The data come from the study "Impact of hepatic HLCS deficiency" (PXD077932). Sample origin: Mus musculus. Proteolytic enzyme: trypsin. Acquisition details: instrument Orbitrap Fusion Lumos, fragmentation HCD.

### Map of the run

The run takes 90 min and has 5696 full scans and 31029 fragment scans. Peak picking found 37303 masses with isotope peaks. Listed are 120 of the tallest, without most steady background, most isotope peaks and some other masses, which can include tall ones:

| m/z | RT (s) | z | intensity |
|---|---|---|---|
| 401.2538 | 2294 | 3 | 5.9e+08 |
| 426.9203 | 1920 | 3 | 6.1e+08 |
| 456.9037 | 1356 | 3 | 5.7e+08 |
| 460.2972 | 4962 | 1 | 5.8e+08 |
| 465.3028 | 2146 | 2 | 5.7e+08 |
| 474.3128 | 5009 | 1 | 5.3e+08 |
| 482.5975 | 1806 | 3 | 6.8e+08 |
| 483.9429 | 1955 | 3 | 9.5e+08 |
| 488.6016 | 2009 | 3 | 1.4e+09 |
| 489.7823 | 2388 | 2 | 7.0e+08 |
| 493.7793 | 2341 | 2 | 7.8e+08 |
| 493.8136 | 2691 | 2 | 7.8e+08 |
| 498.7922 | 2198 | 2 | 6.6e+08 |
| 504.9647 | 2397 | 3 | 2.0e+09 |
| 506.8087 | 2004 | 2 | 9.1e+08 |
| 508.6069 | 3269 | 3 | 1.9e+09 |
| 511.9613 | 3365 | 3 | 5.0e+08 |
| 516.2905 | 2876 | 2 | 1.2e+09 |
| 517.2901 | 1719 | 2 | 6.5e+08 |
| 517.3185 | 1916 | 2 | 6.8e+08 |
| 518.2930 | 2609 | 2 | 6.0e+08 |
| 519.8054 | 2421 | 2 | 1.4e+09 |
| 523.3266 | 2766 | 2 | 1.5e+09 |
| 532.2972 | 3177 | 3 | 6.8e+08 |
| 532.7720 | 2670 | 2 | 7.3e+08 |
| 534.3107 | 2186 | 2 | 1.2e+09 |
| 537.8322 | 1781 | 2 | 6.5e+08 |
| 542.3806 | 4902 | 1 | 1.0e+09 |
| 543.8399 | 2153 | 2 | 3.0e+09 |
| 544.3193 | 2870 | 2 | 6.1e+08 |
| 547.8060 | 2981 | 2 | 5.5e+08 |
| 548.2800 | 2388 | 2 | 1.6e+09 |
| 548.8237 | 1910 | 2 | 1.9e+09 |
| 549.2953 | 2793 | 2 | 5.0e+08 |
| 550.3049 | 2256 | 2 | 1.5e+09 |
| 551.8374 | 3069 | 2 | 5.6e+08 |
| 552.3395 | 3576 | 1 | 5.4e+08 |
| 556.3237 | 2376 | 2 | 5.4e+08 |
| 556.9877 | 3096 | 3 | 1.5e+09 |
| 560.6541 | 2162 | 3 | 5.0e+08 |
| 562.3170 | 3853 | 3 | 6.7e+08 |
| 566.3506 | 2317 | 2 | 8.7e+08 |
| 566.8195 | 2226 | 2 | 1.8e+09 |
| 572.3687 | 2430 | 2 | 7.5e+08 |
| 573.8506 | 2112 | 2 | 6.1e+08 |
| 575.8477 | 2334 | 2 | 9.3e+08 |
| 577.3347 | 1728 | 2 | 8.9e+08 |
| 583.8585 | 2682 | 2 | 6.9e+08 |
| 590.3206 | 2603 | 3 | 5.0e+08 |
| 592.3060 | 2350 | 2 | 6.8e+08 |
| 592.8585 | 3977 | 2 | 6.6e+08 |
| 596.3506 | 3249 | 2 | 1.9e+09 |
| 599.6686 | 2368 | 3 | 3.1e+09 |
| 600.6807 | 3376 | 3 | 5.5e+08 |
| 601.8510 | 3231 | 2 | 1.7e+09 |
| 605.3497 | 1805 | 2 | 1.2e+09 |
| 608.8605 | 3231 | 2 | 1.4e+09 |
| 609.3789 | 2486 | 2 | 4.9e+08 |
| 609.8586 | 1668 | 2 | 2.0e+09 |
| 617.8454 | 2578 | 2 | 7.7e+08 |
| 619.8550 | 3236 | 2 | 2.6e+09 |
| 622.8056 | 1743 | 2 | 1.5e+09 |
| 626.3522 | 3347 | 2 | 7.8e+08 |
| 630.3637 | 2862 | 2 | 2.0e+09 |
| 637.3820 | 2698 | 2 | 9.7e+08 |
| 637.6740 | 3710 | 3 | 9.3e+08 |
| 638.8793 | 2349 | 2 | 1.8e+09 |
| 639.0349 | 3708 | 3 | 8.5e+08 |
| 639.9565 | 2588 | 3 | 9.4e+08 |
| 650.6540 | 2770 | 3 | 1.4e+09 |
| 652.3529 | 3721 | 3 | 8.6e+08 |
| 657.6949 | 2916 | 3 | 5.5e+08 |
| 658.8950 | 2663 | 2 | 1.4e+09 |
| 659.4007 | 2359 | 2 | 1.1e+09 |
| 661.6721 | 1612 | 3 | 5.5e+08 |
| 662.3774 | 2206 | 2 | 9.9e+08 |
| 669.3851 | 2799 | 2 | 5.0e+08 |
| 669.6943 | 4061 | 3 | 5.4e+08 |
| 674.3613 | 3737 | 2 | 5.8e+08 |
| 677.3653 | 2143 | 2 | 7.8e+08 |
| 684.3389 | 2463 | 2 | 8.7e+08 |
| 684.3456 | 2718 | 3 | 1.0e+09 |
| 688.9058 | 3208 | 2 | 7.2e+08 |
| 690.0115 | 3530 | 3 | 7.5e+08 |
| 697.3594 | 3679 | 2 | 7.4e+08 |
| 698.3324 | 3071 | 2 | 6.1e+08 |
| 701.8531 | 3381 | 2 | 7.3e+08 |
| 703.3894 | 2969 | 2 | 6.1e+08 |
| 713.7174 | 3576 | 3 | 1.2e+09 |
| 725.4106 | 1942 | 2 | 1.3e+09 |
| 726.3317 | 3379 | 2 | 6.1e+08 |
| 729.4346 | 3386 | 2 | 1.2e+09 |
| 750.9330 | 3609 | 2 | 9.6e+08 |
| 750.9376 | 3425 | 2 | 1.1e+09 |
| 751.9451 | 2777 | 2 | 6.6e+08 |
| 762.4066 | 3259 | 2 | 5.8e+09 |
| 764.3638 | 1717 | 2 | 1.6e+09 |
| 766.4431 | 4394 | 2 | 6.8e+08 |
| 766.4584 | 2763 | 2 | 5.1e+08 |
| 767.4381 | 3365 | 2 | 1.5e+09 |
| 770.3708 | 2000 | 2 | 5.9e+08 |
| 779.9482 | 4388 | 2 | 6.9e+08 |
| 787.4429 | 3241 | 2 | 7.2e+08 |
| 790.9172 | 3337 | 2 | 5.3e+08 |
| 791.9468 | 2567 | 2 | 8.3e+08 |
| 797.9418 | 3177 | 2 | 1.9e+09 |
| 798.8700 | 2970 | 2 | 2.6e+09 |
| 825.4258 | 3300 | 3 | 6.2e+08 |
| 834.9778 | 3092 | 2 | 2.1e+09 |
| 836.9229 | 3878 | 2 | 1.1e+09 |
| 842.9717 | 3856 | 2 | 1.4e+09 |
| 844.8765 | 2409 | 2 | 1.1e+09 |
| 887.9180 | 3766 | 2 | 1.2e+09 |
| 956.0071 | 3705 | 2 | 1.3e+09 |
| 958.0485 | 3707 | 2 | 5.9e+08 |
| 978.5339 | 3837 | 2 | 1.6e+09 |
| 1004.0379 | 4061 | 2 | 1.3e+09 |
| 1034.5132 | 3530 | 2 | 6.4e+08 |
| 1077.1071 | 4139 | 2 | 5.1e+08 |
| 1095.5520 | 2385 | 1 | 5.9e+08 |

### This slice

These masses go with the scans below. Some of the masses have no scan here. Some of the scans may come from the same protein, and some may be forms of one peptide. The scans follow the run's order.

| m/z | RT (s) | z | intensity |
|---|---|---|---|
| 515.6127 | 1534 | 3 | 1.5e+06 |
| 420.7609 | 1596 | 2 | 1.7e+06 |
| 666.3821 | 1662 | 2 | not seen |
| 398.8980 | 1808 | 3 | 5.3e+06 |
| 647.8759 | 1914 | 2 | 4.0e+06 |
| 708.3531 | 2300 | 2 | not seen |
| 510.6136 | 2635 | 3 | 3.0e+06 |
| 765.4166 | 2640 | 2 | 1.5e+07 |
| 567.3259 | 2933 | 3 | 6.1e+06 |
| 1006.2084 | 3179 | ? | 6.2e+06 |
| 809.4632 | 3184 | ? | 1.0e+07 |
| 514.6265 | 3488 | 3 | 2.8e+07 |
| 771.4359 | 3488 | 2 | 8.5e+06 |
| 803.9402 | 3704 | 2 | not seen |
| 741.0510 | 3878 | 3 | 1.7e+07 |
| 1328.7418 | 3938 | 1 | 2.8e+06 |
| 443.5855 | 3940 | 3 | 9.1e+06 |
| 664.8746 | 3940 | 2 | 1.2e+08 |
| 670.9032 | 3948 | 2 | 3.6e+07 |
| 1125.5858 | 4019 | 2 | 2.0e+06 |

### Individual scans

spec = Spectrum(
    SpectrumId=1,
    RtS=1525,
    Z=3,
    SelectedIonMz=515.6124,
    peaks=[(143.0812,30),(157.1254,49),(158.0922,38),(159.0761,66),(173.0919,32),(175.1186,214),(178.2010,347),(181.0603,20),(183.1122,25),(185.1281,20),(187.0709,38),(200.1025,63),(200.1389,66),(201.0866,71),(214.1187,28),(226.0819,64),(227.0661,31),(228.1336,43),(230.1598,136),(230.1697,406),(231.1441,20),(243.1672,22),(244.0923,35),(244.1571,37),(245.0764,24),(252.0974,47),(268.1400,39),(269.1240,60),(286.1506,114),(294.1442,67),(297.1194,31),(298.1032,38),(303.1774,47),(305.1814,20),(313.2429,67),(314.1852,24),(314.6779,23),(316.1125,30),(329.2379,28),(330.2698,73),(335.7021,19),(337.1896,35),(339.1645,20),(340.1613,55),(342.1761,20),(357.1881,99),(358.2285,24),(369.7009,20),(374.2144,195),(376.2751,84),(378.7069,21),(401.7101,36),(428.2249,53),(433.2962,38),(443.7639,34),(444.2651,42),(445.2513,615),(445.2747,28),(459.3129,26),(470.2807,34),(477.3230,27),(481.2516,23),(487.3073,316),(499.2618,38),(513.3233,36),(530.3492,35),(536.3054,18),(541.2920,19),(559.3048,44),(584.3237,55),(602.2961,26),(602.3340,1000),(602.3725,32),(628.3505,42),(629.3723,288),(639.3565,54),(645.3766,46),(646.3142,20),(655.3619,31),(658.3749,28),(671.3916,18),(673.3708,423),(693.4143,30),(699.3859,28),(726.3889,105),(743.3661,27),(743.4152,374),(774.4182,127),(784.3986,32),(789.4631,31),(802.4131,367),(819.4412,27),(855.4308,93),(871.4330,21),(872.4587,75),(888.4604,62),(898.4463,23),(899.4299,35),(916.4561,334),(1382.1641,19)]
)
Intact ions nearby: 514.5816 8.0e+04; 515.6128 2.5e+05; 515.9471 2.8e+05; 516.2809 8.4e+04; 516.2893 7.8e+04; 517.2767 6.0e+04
ID: K(tmt)EDAENLAAAQR - fairly confident
From: Brefeldin A-inhibited guanine nucleotide-exchange protein 1 (Arfgef1, G3X9K3)
Fragment assignments: 143.0812 -> int AA | 158.0922 -> y1-NH3 | 159.0761 -> int DA-CO | 173.0919 -> int AE-CO | 175.1186 -> y1 | 185.1281 -> int LA | 187.0709 -> int DA | 200.1025 -> int AQ | 200.1389 -> int NL-CO | 201.0866 -> int AE | 214.1187 -> int AAA | 226.0819 -> int EN-H2O | 227.0661 -> int ED-H2O | 228.1336 -> int NL | 230.1697 -> whole tag | 244.0923 -> int EN | 244.1571 -> b2++ | 245.0764 -> int ED | 286.1506 -> y2-NH3 | 298.1032 -> int EDA-H2O | 303.1774 -> y2 | 316.1125 -> int EDA | 330.2698 -> a1 | 337.1896 -> b4++ | 342.1761 -> int AAAQ | 357.1881 -> y3-NH3 | 374.2144 -> y3 | 401.7101 -> b5++ | 428.2249 -> y4-NH3 | 445.2513 -> y4 | 459.3129 -> a2 | 470.2807 -> b2-NH3 | 487.3073 -> b2 | 499.2618 -> y5-NH3 | 584.3237 -> b3-H2O | 602.3340 -> b3 | 629.3723 -> y6 | 645.3766 -> a4 | 655.3619 -> b4-H2O | 673.3708 -> b4 | 726.3889 -> y7-NH3 | 743.4152 -> y7 | 774.4182 -> a5 | 784.3986 -> b5-H2O | 802.4131 -> b5 | 855.4308 -> y8-NH3 | 872.4587 -> y8 | 888.4604 -> a6 | 898.4463 -> b6-H2O | 899.4299 -> b6-NH3 | 916.4561 -> b6

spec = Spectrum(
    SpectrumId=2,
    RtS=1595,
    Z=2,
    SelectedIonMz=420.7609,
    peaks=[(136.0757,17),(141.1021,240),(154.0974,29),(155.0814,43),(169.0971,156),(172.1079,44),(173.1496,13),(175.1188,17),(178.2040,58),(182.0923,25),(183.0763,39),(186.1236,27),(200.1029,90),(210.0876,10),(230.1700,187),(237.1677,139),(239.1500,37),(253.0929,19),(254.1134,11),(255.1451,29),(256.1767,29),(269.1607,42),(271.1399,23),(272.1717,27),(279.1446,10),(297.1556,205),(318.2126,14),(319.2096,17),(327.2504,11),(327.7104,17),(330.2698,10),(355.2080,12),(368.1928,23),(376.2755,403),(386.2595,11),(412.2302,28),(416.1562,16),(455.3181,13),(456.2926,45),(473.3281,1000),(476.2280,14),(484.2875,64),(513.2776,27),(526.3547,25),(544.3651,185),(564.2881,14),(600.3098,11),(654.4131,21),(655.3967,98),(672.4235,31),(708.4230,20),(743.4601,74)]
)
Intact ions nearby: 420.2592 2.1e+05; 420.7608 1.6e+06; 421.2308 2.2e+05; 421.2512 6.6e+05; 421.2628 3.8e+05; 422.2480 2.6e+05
ID: AAGAPPK(tmt) - fairly confident
From: Protein OS-9 (Os9, Q8K2C7)
Fragment assignments: 141.1021 -> int AP-CO | 169.0971 -> int AP | 172.1079 -> a3 | 182.0923 -> b3-H2O | 200.1029 -> b3 | 230.1700 -> whole tag | 271.1399 -> b4 | 297.1556 -> int AGAP | 368.1928 -> b5 | 376.2755 -> y1 | 455.3181 -> y2-H2O | 473.3281 -> y2

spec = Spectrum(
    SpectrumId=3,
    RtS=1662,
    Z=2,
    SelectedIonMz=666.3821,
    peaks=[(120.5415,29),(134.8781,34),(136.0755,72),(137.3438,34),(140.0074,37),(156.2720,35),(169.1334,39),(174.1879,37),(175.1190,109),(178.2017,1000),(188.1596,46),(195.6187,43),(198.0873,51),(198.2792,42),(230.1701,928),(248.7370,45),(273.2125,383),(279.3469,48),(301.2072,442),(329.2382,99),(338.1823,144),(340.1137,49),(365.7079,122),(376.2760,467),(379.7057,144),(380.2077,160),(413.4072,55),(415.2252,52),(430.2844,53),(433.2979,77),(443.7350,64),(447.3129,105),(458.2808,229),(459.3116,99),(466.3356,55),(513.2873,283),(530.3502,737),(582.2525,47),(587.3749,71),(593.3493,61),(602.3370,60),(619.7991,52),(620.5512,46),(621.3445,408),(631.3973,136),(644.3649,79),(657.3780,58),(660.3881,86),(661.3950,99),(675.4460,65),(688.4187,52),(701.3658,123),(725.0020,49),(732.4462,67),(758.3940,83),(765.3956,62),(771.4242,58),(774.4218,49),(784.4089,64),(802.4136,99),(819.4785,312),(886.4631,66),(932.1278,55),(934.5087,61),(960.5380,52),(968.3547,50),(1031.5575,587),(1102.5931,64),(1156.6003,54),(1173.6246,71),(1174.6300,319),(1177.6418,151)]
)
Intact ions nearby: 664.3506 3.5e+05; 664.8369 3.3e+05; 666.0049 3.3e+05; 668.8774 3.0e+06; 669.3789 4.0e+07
ID: (tmt)-APDSTTPGK(tmt) - confident
From: Brefeldin A-inhibited guanine nucleotide-exchange protein 1 (Arfgef1, G3X9K3)
Fragment assignments: 230.1701 -> whole tag | 273.2125 -> a1 | 301.2072 -> b1 | 376.2760 -> y1 | 433.2979 -> y2 | 513.2873 -> b3 | 530.3502 -> y3 | 631.3973 -> y4 | 657.3780 -> precursor-H2O++ | 701.3658 -> b5 | 732.4462 -> y5 | 774.4218 -> a6 | 784.4089 -> b6-H2O | 802.4136 -> b6 | 819.4785 -> y6 | 934.5087 -> y7 | 1031.5575 -> y8

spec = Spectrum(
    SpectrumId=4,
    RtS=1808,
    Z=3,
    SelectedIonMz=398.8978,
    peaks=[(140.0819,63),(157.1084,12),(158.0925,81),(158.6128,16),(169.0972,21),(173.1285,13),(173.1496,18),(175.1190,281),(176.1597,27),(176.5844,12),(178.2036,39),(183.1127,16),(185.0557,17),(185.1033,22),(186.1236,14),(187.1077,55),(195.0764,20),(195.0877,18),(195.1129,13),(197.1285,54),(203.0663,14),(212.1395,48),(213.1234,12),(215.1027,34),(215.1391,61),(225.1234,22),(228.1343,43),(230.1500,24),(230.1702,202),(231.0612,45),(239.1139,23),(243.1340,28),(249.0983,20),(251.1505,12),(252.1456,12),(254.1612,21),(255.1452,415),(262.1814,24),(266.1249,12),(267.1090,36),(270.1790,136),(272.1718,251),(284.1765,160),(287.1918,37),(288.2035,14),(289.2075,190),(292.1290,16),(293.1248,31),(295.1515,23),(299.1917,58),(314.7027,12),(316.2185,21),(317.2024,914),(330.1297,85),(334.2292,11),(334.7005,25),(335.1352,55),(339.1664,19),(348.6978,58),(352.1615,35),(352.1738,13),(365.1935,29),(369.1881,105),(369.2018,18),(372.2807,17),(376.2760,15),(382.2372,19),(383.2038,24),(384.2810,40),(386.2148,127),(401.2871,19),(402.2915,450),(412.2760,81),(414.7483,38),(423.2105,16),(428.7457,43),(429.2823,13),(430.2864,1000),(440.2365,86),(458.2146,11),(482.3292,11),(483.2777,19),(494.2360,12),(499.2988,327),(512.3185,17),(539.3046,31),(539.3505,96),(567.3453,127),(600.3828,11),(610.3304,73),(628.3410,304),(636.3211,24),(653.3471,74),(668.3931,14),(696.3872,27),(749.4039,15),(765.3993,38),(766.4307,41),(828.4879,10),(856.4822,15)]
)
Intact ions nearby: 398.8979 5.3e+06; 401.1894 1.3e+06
ID: (tmt)-SLHELNPR - confident
From: Queuosine 5'-phosphate N-glycosylase/hydrolase (QNG1, G3X8U3)
Fragment assignments: 157.1084 -> y1-H2O | 158.0925 -> y1-NH3 | 175.1190 -> y1 | 215.1391 -> int EL-CO | 225.1234 -> int EL-H2O | 228.1343 -> int LN | 230.1702 -> whole tag | 239.1139 -> int HE-CO | 243.1340 -> int EL | 249.0983 -> int HE-H2O | 251.1505 -> int LH | 254.1612 -> y2-H2O | 255.1452 -> y2-NH3 | 267.1090 -> int HE | 272.1718 -> y2 | 284.1765 -> b3++ | 289.2075 -> a1 | 317.2024 -> b1 | 348.6978 -> b4++ | 369.1881 -> y3-NH3 | 383.2038 -> y6++ | 386.2148 -> y3 | 402.2915 -> a2 | 412.2760 -> b2-H2O | 430.2864 -> b2 | 494.2360 -> int HELN | 499.2988 -> y4 | 539.3505 -> a3 | 567.3453 -> b3 | 610.3304 -> y5-H2O | 628.3410 -> y5 | 668.3931 -> a4 | 696.3872 -> b4 | 765.3993 -> y6

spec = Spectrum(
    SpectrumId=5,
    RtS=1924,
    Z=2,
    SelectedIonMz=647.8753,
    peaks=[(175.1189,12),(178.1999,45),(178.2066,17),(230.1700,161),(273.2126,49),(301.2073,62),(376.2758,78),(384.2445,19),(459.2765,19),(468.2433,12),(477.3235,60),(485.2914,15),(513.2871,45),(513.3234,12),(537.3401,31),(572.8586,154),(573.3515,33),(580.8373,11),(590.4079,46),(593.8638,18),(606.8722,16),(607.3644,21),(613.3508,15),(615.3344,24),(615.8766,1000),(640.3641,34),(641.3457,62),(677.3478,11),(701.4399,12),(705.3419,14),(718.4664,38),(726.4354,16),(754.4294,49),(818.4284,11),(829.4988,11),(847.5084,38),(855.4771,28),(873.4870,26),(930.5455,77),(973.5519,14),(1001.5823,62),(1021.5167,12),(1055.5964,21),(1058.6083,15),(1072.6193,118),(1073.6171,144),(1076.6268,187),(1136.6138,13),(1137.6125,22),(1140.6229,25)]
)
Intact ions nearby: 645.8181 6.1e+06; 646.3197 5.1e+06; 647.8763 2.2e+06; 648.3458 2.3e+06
ID: (tmt)-AM(ox)EQLTK(tmt) - fairly confident
From: 1-phosphatidylinositol 4,5-bisphosphate phosphodiesterase beta-3 (Plcb3, P51432)
Fragment assignments: 230.1700 -> whole tag | 273.2126 -> a1 | 301.2073 -> b1 | 376.2758 -> y1 | 384.2445 -> b2-CH4SO | 477.3235 -> y2 | 513.2871 -> b3-CH4SO | 590.4079 -> y3 | 615.8766 -> precursor-CH4SO++ | 641.3457 -> b4-CH4SO | 677.3478 -> a4 | 701.4399 -> y4-NH3 | 705.3419 -> b4 | 718.4664 -> y4 | 754.4294 -> b5-CH4SO | 818.4284 -> b5 | 829.4988 -> y5-H2O | 847.5084 -> y5 | 855.4771 -> b6-CH4SO | 930.5455 -> y6-CH4SO

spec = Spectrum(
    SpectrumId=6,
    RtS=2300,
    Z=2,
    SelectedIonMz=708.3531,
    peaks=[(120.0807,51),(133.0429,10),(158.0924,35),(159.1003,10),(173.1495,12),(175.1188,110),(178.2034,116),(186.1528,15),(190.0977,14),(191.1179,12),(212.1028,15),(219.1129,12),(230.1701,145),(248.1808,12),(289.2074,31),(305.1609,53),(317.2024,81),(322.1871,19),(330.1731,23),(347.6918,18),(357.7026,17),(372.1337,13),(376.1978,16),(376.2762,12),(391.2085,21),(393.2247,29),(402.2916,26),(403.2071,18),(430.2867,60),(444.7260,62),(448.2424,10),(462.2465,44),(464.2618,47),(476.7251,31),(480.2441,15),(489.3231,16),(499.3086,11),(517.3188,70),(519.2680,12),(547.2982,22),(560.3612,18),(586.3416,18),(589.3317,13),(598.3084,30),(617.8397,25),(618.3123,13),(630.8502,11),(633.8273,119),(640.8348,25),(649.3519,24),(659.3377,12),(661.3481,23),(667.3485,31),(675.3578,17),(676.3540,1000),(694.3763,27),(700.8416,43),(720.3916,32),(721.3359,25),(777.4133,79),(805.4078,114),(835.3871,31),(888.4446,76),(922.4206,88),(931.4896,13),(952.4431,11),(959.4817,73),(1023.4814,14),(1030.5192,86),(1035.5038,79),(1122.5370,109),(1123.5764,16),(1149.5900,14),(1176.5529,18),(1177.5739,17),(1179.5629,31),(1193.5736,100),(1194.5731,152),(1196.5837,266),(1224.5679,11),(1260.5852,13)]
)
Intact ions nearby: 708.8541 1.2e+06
ID: (tmt)-SLSC(cam)QM(ox)AAFR - confident
From: Asialoglycoprotein receptor 1 (Asgr1, P34927)
Fragment assignments: 120.0807 -> imm F | 133.0429 -> imm C(cam) | 158.0924 -> y1-NH3 | 175.1188 -> y1 | 230.1701 -> whole tag | 289.2074 -> a1 | 305.1609 -> y2-NH3 | 317.2024 -> b1 | 322.1871 -> y2 | 376.1978 -> y3-NH3 | 393.2247 -> y3 | 402.2916 -> a2 | 430.2867 -> b2 | 464.2618 -> y4 | 489.3231 -> a3 | 499.3086 -> b3-H2O | 517.3188 -> b3 | 547.2982 -> y5-CH4SO | 659.3377 -> b4-H2O | 675.3578 -> y6-CH4SO | 676.3540 -> precursor-CH4SO++ | 777.4133 -> a5 | 805.4078 -> b5 | 835.3871 -> y7-CH4SO | 888.4446 -> b6-CH4SO | 922.4206 -> y8-CH4SO | 952.4431 -> b6 | 959.4817 -> b7-CH4SO | 1023.4814 -> b7 | 1030.5192 -> b8-CH4SO | 1035.5038 -> y9-CH4SO | 1224.5679 -> b9-NH3

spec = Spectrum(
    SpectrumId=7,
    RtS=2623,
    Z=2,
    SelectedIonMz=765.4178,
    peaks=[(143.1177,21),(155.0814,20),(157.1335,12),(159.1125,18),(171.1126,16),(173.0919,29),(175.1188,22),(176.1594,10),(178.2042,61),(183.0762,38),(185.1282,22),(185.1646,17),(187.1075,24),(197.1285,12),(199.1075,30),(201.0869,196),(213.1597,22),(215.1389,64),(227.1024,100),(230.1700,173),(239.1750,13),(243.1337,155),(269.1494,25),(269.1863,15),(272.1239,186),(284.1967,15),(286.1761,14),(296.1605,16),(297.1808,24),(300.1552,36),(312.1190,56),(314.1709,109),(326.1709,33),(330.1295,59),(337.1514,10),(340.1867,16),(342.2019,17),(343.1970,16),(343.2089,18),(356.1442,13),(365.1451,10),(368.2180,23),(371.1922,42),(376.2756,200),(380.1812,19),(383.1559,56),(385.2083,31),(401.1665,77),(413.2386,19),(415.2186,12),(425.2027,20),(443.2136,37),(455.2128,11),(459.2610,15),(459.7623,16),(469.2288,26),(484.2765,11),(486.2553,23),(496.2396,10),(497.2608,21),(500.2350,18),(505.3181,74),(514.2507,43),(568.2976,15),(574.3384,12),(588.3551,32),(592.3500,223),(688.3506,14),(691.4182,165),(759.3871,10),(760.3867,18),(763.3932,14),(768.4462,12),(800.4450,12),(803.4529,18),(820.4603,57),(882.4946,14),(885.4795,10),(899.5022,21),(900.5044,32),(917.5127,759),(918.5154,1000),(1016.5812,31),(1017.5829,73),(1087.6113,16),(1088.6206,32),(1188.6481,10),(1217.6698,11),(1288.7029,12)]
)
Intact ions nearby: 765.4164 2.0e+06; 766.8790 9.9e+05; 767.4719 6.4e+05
ID: LEAEAVPEVSEK(tmt) - confident
From: Glutaredoxin-3 (Glrx3, Q9CQM9)
Fragment assignments: 215.1389 -> a2 | 230.1700 -> whole tag | 243.1337 -> b2 | 272.1239 -> int AEA | 286.1761 -> a3 | 296.1605 -> b3-H2O | 300.1552 -> int EAV | 312.1190 -> int EAE-H2O | 314.1709 -> b3 | 326.1709 -> int VPE | 330.1295 -> int EAE | 371.1922 -> int AEAV | 376.2756 -> y1 | 401.1665 -> int EAEA | 415.2186 -> a4 | 425.2027 -> b4-H2O | 443.2136 -> b4 | 459.2610 -> y6++ | 459.7623 -> y6++ 13C | 486.2553 -> a5 | 496.2396 -> b5-H2O | 505.3181 -> y2 | 514.2507 -> b5 | 574.3384 -> y3-H2O | 592.3500 -> y3 | 691.4182 -> y4 | 820.4603 -> y5 | 899.5022 -> y6-H2O | 917.5127 -> y6 | 1016.5812 -> y7 | 1087.6113 -> y8

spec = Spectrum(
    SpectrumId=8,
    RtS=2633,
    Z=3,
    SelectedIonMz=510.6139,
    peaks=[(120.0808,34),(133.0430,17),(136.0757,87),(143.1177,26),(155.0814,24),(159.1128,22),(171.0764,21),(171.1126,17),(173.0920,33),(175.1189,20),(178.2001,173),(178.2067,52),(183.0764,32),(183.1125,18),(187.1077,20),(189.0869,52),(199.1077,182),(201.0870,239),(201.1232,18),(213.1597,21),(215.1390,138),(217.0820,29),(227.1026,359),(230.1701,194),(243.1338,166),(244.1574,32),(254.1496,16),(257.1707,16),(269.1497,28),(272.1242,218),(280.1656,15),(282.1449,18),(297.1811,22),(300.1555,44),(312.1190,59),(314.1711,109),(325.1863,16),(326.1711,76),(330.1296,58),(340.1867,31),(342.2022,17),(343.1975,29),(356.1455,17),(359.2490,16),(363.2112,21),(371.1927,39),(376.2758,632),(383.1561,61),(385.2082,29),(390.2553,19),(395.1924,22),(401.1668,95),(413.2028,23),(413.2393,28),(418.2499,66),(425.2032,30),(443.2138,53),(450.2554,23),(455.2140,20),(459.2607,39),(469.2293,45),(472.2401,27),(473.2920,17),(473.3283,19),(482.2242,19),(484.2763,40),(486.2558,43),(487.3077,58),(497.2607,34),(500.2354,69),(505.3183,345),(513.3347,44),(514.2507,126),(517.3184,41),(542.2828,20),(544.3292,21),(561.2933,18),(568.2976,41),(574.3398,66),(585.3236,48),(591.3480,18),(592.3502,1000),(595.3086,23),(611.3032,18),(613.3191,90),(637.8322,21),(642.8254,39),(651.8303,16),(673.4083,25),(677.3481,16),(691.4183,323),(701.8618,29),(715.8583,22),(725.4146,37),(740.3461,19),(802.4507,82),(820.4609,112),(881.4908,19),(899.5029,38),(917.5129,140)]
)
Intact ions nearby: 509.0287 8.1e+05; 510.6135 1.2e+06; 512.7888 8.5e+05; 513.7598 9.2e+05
The same neutral mass as scan 7, at another charge and at about the same time. Recurring here: scan 7's b5, y1, y2, y3, y4, y5, y6 and y6++.
ID: LEAEAVPEVSEK(tmt) - confident
From: Glutaredoxin-3 (Glrx3, Q9CQM9)
Fragment assignments: 143.1177 -> int AV-CO | 159.1128 -> int VS-CO | 171.1126 -> int AV | 173.0920 -> int EA-CO | 183.0764 -> int EA-H2O | 187.1077 -> int VS | 189.0869 -> int SE-CO | 199.1077 -> int PE-CO | 201.0870 -> int EA | 215.1390 -> a2 | 217.0820 -> int SE | 227.1026 -> int PE | 230.1701 -> whole tag | 243.1338 -> b2 | 244.1574 -> y2-H2O++ | 272.1242 -> int AEA | 282.1449 -> int EAV-H2O | 300.1555 -> int EAV | 312.1190 -> int EAE-H2O | 314.1711 -> b3 | 326.1711 -> int VPE | 330.1296 -> int EAE | 359.2490 -> y1-NH3 | 371.1927 -> int AEAV | 376.2758 -> y1 | 401.1668 -> int EAEA | 413.2028 -> int PEVS | 425.2032 -> b4-H2O | 443.2138 -> b4 | 450.2554 -> y6-H2O++ | 459.2607 -> y6++ | 486.2558 -> a5 | 487.3077 -> y2-H2O | 505.3183 -> y2 | 514.2507 -> b5 | 574.3398 -> y3-H2O | 585.3236 -> a6 | 592.3502 -> y3 | 595.3086 -> b6-H2O | 613.3191 -> b6 | 673.4083 -> y4-H2O | 691.4183 -> y4 | 802.4507 -> y5-H2O | 820.4609 -> y5 | 899.5029 -> y6-H2O | 917.5129 -> y6

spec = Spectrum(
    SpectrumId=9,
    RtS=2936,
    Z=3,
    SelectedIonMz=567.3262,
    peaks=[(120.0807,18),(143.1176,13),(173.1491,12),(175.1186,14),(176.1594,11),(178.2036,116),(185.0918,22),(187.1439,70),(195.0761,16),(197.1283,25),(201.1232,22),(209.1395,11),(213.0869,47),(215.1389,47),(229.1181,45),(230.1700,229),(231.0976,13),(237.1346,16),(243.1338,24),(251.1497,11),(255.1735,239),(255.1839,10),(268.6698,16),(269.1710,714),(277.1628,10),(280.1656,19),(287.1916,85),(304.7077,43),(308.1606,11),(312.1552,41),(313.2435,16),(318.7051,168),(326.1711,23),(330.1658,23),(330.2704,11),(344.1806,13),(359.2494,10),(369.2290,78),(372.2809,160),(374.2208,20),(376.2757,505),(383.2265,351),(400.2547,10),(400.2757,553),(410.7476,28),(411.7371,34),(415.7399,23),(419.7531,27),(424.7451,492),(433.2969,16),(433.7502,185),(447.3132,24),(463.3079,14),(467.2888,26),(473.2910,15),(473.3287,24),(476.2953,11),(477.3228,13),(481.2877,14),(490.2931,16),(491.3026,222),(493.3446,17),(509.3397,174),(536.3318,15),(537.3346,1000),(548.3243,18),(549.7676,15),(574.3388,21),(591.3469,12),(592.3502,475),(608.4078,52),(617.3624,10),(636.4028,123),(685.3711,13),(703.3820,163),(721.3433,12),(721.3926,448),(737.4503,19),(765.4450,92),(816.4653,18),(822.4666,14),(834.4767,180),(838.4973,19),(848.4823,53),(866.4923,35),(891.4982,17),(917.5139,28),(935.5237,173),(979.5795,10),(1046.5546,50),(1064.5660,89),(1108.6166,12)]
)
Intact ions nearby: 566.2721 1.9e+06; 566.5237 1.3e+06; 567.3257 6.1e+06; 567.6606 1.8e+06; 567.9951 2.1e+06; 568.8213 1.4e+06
ID: (tmt)-GIHVETLETDK(tmt) - confident
From: Poly(A)-specific ribonuclease PARN (Parn, Q8VDG3)
Fragment assignments: 187.1439 -> int TL-CO | 197.1283 -> int TL-H2O | 201.1232 -> int VE-CO | 209.1395 -> int HV-CO | 213.0869 -> int ET-H2O | 215.1389 -> int TL | 229.1181 -> int VE | 230.1700 -> whole tag | 231.0976 -> int ET | 237.1346 -> int HV | 243.1338 -> int LE | 251.1497 -> int IH | 269.1710 -> b3++ | 287.1916 -> b1 | 312.1552 -> int VET-H2O | 318.7051 -> b4++ | 326.1711 -> int ETL-H2O | 330.1658 -> int VET | 344.1806 -> int ETL | 359.2494 -> y1-NH3 | 372.2809 -> a2 | 374.2208 -> b5-H2O++ | 376.2757 -> y1 | 383.2265 -> b5++ | 400.2757 -> b2 | 424.7451 -> b6-H2O++ | 433.7502 -> b6++ | 473.2910 -> y2-H2O | 481.2877 -> b7-H2O++ | 490.2931 -> b7++ | 491.3026 -> y2 | 509.3397 -> a3 | 537.3346 -> b3 | 574.3388 -> y3-H2O | 592.3502 -> y3 | 608.4078 -> a4 | 636.4028 -> b4 | 703.3820 -> y4-H2O | 721.3926 -> y4 | 737.4503 -> a5 | 765.4450 -> b5 | 816.4653 -> y5-H2O | 834.4767 -> y5 | 838.4973 -> a6 | 848.4823 -> b6-H2O | 866.4923 -> b6 | 917.5139 -> y6-H2O | 935.5237 -> y6 | 979.5795 -> b7 | 1046.5546 -> y7-H2O | 1064.5660 -> y7 | 1108.6166 -> b8

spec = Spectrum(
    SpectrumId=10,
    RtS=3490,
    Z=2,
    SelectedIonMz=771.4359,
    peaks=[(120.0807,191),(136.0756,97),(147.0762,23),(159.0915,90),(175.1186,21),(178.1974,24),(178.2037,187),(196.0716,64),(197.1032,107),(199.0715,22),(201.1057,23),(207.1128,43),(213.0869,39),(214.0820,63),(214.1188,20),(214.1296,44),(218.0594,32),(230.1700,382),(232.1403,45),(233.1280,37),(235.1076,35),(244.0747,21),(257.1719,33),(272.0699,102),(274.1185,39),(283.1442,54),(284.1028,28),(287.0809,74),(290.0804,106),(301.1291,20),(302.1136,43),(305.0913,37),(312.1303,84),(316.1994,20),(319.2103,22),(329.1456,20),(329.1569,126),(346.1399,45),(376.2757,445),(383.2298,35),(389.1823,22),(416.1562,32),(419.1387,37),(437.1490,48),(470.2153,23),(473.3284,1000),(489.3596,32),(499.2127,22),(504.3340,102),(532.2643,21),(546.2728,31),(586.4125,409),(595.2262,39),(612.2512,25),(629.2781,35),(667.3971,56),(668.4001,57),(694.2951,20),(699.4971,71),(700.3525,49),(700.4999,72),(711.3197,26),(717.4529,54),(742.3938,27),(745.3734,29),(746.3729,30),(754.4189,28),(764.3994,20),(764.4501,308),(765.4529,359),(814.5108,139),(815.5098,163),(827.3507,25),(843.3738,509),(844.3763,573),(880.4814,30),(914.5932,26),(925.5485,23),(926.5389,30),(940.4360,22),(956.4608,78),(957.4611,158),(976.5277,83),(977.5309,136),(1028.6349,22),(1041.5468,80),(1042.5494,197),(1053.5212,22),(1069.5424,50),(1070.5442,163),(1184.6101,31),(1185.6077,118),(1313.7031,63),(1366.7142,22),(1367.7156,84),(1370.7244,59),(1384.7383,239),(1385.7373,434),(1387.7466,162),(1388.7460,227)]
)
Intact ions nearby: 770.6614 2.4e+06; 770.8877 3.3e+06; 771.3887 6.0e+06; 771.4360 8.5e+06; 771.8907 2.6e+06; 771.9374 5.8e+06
ID: GRDWNVDLIPK(tmt) - confident
From: Rab GDP dissociation inhibitor alpha (Gdi1, P50396) (or a close relative)
Fragment assignments: 159.0915 -> imm W | 197.1032 -> b2-NH3 | 214.1296 -> b2 | 230.1700 -> whole tag | 312.1303 -> b3-NH3 | 329.1456 -> int NVD | 329.1569 -> b3 | 376.2757 -> y1 | 416.1562 -> int DWN | 470.2153 -> b8-NH3++ | 473.3284 -> y2 | 586.4125 -> y3 | 612.2512 -> b5-NH3 | 629.2781 -> b5 | 699.4971 -> y4 | 711.3197 -> b6-NH3 | 843.3738 -> b7 | 956.4608 -> b8 | 1041.5468 -> a9 | 1069.5424 -> b9

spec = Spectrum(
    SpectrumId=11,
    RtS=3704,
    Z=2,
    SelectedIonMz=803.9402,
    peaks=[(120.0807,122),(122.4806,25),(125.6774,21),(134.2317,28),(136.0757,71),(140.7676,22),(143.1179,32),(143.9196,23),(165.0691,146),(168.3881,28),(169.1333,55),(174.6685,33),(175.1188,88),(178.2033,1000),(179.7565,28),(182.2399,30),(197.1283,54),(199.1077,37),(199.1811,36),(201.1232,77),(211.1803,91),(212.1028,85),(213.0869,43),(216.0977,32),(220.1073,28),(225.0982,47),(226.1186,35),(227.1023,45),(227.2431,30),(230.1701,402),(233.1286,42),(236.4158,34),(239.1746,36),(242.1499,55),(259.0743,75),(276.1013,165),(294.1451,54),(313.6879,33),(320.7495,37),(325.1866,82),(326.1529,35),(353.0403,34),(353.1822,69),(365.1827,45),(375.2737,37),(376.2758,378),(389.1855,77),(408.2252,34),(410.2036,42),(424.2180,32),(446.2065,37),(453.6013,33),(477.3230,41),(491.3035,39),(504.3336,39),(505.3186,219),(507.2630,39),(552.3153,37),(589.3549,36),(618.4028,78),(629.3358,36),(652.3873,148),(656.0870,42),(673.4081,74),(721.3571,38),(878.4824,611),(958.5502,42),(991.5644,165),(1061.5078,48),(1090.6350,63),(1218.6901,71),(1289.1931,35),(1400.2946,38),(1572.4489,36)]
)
ID: no peptide assigned

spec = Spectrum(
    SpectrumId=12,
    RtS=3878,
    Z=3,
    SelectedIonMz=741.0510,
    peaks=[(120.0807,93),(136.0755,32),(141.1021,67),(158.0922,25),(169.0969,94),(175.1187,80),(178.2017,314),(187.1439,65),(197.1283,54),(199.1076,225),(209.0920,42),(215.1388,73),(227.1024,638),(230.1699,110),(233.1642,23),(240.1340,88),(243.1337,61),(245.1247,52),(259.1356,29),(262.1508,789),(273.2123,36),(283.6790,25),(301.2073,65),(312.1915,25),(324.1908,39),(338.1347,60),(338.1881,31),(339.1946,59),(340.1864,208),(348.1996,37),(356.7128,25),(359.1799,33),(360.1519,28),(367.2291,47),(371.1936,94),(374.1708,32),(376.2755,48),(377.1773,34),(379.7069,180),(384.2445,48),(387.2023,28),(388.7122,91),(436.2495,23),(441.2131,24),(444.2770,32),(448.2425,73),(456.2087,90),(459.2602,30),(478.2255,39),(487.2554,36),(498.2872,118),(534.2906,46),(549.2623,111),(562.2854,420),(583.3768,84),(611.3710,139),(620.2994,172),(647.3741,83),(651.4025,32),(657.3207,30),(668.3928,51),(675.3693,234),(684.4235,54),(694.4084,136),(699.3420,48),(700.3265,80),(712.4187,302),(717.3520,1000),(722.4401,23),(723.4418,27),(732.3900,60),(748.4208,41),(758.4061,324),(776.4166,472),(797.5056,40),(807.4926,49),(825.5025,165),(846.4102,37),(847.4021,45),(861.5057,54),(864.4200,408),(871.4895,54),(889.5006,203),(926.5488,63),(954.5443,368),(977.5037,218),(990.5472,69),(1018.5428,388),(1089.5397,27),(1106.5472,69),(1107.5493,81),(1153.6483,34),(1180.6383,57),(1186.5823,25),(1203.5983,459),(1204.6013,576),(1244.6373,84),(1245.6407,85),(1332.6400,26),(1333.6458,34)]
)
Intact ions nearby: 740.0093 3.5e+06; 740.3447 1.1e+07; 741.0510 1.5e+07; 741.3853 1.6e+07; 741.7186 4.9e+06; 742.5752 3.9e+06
ID: (tmt)-AM(ox)NLTLEPEIFPAATDSR - confident
From: Aminoacylase-1 (Acy1, Q99JW2)
Fragment assignments: 120.0807 -> imm F | 141.1021 -> int PA-CO | 158.0922 -> y1-NH3 | 169.0969 -> int PA | 175.1187 -> y1 | 187.1439 -> int LT-CO | 197.1283 -> int LT-H2O | 199.1076 -> int EP-CO | 209.0920 -> int EP-H2O | 215.1388 -> int LT | 227.1024 -> int EP | 230.1699 -> whole tag | 240.1340 -> int PAA | 243.1337 -> int LE | 245.1247 -> y2-NH3 | 262.1508 -> y2 | 273.2123 -> a1 | 301.2073 -> b1 | 340.1864 -> int LEP | 359.1799 -> y7++ | 360.1519 -> y3-NH3 | 377.1773 -> y3 | 384.2445 -> b2-CH4SO | 387.2023 -> int FPAA | 448.2425 -> b2 | 456.2087 -> int PAATD | 478.2255 -> y4 | 487.2554 -> int PEIF | 498.2872 -> b3-CH4SO | 534.2906 -> a3 | 549.2623 -> y5 | 562.2854 -> b3 | 611.3710 -> b4-CH4SO | 620.2994 -> y6 | 647.3741 -> a4 | 675.3693 -> b4 | 699.3420 -> y7-H2O | 700.3265 -> y7-NH3 | 712.4187 -> b5-CH4SO | 717.3520 -> y7 | 748.4208 -> a5 | 758.4061 -> b5-H2O | 776.4166 -> b5 | 825.5025 -> b6-CH4SO | 846.4102 -> y8-H2O | 861.5057 -> a6 | 864.4200 -> y8 | 871.4895 -> b6-H2O | 889.5006 -> b6 | 954.5443 -> b7-CH4SO | 977.5037 -> y9 | 990.5472 -> a7 | 1018.5428 -> b7 | 1106.5472 -> y10 | 1107.5493 -> y10 13C | 1180.6383 -> b9-CH4SO | 1186.5823 -> y11-NH3 | 1203.5983 -> y11 | 1204.6013 -> y11 13C | 1244.6373 -> b9 | 1245.6407 -> b9 13C | 1332.6400 -> y12 | 1333.6458 -> y12 13C

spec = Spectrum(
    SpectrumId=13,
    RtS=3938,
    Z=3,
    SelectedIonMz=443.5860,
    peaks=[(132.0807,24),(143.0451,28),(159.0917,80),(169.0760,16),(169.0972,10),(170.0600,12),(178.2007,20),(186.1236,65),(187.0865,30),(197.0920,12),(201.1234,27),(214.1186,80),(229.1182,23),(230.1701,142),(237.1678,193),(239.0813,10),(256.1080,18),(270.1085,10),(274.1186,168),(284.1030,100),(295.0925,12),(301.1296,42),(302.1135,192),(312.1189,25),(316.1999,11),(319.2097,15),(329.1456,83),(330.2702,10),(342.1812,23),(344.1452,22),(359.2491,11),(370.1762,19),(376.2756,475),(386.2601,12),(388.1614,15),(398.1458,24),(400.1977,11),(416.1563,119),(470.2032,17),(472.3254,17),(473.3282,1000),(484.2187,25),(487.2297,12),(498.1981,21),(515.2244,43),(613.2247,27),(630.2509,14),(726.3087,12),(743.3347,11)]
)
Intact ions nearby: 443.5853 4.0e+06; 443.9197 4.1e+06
Compared with scan 10, this peptide measures about 213.12 Da lighter. Shared peaks include scan 10's y1 and y2. Shifted by that mass: scan 10's b5 to 416.1563 (b3 here), b7 to 630.2509 (b5 here), b8 to 743.3347 (b6 here).
ID: DWNVDLIPK(tmt) - confident
From: Rab GDP dissociation inhibitor alpha (Gdi1, P50396) (or a close relative)
Fragment assignments: 159.0917 -> imm W | 186.1236 -> int NV-CO | 201.1234 -> int DL-CO | 214.1186 -> int NV | 229.1182 -> int DL | 230.1701 -> whole tag | 237.1678 -> y2++ | 274.1186 -> a2 | 284.1030 -> b2-H2O | 301.1296 -> int WN | 302.1135 -> b2 | 329.1456 -> int NVD | 359.2491 -> y1-NH3 | 376.2756 -> y1 | 388.1614 -> a3 | 398.1458 -> b3-H2O | 400.1977 -> int WNV | 416.1563 -> b3 | 473.3282 -> y2 | 487.2297 -> a4 | 498.1981 -> b4-NH3 | 515.2244 -> b4 | 613.2247 -> b5-NH3 | 630.2509 -> b5 | 726.3087 -> b6-NH3 | 743.3347 -> b6

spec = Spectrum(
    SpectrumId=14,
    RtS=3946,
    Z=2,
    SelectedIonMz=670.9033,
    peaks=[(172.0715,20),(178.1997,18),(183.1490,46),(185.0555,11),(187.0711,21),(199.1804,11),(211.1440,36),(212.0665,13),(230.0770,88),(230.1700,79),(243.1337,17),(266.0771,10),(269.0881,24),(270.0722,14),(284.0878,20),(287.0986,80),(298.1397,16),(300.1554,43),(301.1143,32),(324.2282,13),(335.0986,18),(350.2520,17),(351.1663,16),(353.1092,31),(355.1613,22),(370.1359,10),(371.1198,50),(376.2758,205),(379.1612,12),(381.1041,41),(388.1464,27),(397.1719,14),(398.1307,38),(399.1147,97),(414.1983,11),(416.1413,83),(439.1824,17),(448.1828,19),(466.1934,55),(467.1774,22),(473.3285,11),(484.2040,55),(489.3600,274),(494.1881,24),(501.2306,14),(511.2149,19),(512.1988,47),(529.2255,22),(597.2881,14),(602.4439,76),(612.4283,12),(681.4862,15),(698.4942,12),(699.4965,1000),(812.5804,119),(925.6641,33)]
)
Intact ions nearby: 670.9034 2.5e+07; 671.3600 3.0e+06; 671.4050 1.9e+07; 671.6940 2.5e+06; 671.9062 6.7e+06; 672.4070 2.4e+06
ID: DNGELLPILK(tmt) - confident
From: Glutaredoxin-3 (Glrx3, Q9CQM9)
Fragment assignments: 172.0715 -> int NG | 183.1490 -> int LP-CO | 187.0711 -> int GE | 211.1440 -> int LP | 212.0665 -> b2-H2O | 230.0770 -> b2 | 230.1700 -> whole tag | 243.1337 -> int EL | 269.0881 -> b3-H2O | 270.0722 -> b3-NH3 | 287.0986 -> b3 | 300.1554 -> int GEL | 301.1143 -> int NGE | 324.2282 -> int LLP | 376.2758 -> y1 | 388.1464 -> a4 | 398.1307 -> b4-H2O | 399.1147 -> b4-NH3 | 414.1983 -> int NGEL | 416.1413 -> b4 | 489.3600 -> y2 | 501.2306 -> a5 | 511.2149 -> b5-H2O | 512.1988 -> b5-NH3 | 529.2255 -> b5 | 602.4439 -> y3 | 681.4862 -> y4-H2O | 699.4965 -> y4 | 812.5804 -> y5 | 925.6641 -> y6

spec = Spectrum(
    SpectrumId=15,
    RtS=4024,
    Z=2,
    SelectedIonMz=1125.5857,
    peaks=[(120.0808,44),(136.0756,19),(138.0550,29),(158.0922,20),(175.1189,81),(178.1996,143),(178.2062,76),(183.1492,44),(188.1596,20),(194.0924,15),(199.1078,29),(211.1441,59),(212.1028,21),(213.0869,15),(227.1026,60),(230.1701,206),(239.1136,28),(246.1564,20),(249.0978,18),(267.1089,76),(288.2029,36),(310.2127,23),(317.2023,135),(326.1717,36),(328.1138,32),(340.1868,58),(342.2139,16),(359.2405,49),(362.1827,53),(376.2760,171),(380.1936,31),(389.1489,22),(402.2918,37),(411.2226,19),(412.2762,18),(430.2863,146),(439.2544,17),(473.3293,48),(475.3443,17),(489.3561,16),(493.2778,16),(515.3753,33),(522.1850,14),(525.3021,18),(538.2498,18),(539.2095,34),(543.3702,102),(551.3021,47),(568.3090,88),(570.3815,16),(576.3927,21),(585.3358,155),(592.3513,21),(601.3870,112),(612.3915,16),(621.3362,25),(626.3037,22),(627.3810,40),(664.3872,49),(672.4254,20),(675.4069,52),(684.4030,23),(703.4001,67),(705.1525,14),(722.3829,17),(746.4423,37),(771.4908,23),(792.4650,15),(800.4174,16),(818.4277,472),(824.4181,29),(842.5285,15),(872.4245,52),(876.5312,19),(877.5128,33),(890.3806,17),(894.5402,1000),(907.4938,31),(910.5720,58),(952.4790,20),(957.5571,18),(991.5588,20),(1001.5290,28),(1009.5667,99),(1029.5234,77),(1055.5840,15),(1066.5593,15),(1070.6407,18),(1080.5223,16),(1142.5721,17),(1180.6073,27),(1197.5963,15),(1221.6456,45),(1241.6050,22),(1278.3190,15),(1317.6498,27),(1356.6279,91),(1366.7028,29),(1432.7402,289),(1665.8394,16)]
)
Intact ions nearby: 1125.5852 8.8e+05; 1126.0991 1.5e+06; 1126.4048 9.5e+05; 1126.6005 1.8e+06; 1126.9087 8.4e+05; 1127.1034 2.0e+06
ID: (tmt)-SLLC(cam)DPNPDDPLVPEIAR - confident
From: Ubiquitin-conjugating enzyme E2 D2 (Ube2d2, P62838) (or a close relative)
Fragment assignments: 158.0922 -> y1-NH3 | 175.1189 -> y1 | 183.1492 -> int PL-CO | 199.1078 -> int PE-CO | 211.1441 -> int PL | 212.1028 -> int PN | 213.0869 -> int DP | 227.1026 -> int PE | 230.1701 -> whole tag | 246.1564 -> y2 | 310.2127 -> int PLV | 317.2023 -> b1 | 326.1717 -> int DPL | 328.1138 -> int PDD | 340.1868 -> int PEI | 342.2139 -> y3-NH3 | 359.2405 -> y3 | 389.1489 -> int LC(cam)D | 402.2918 -> a2 | 411.2226 -> int PEIA | 412.2762 -> b2-H2O | 430.2863 -> b2 | 439.2544 -> int LVPE | 515.3753 -> a3 | 538.2498 -> int PDDPL | 539.2095 -> int PNPDD | 543.3702 -> b3 | 568.3090 -> y5-NH3 | 585.3358 -> y5 | 675.4069 -> a4 | 684.4030 -> y6 | 703.4001 -> b4 | 800.4174 -> b5-H2O | 818.4277 -> b5 | 876.5312 -> y8-H2O | 877.5128 -> y8-NH3 | 894.5402 -> y8 | 991.5588 -> y9-H2O | 1001.5290 -> a7 | 1009.5667 -> y9 | 1029.5234 -> b7 | 1221.6456 -> y11 | 1241.6050 -> b9 | 1356.6279 -> b10 | 1432.7402 -> y13 | 1665.8394 -> b13

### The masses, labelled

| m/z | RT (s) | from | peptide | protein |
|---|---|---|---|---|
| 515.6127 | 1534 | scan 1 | K(tmt)EDAENLAAAQR | Arfgef1 |
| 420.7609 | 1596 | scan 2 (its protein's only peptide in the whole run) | AAGAPPK(tmt) | Os9 (rests on one peptide) |
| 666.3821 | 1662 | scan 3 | (tmt)-APDSTTPGK(tmt) | Arfgef1 |
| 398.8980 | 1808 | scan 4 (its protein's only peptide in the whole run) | (tmt)-SLHELNPR | QNG1 (rests on one peptide) |
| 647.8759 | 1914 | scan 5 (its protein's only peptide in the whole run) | (tmt)-AM(ox)EQLTK(tmt) | Plcb3 (rests on one peptide) |
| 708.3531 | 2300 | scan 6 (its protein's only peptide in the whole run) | (tmt)-SLSC(cam)QM(ox)AAFR | Asgr1 (rests on one peptide) |
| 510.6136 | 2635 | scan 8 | LEAEAVPEVSEK(tmt) | Glrx3 |
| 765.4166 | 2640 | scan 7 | LEAEAVPEVSEK(tmt) | Glrx3 |
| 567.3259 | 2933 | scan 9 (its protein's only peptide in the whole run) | (tmt)-GIHVETLETDK(tmt) | Parn (rests on one peptide) |
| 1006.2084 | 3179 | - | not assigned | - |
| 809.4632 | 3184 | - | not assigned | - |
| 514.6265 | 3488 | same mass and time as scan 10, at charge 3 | GRDWNVDLIPK(tmt) | Gdi1 (or a close relative) |
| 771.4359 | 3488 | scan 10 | GRDWNVDLIPK(tmt) | Gdi1 (or a close relative) |
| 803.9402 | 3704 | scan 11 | not assigned | - |
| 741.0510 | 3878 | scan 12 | (tmt)-AM(ox)NLTLEPEIFPAATDSR | Acy1 |
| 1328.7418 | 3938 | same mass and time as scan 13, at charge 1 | DWNVDLIPK(tmt) | Gdi1 (or a close relative) |
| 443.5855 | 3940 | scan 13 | DWNVDLIPK(tmt) | Gdi1 (or a close relative) |
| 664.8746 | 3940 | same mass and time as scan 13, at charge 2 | DWNVDLIPK(tmt) | Gdi1 (or a close relative) |
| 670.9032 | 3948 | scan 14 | DNGELLPILK(tmt) | Glrx3 |
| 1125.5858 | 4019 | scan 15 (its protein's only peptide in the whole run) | (tmt)-SLLC(cam)DPNPDDPLVPEIAR | Ube2d2 (or a close relative) (rests on one peptide) |

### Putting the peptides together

- Scans 1 and 3: 2 peptides of Brefeldin A-inhibited guanine nucleotide-exchange protein 1 (Arfgef1, G3X9K3). These scans cover residues 116-124 and 1640-1651 of its 1846 residues.
- Scans 7, 8 and 14: 2 peptides of Glutaredoxin-3 (Glrx3, Q9CQM9). These scans cover residues 70-81 and 325-334 of its 337 residues.
- Scans 10 and 13: 2 peptides of Rab GDP dissociation inhibitor alpha (Gdi1, P50396). These scans cover residues 69-79 of its 447 residues. Each could also come from a close relative.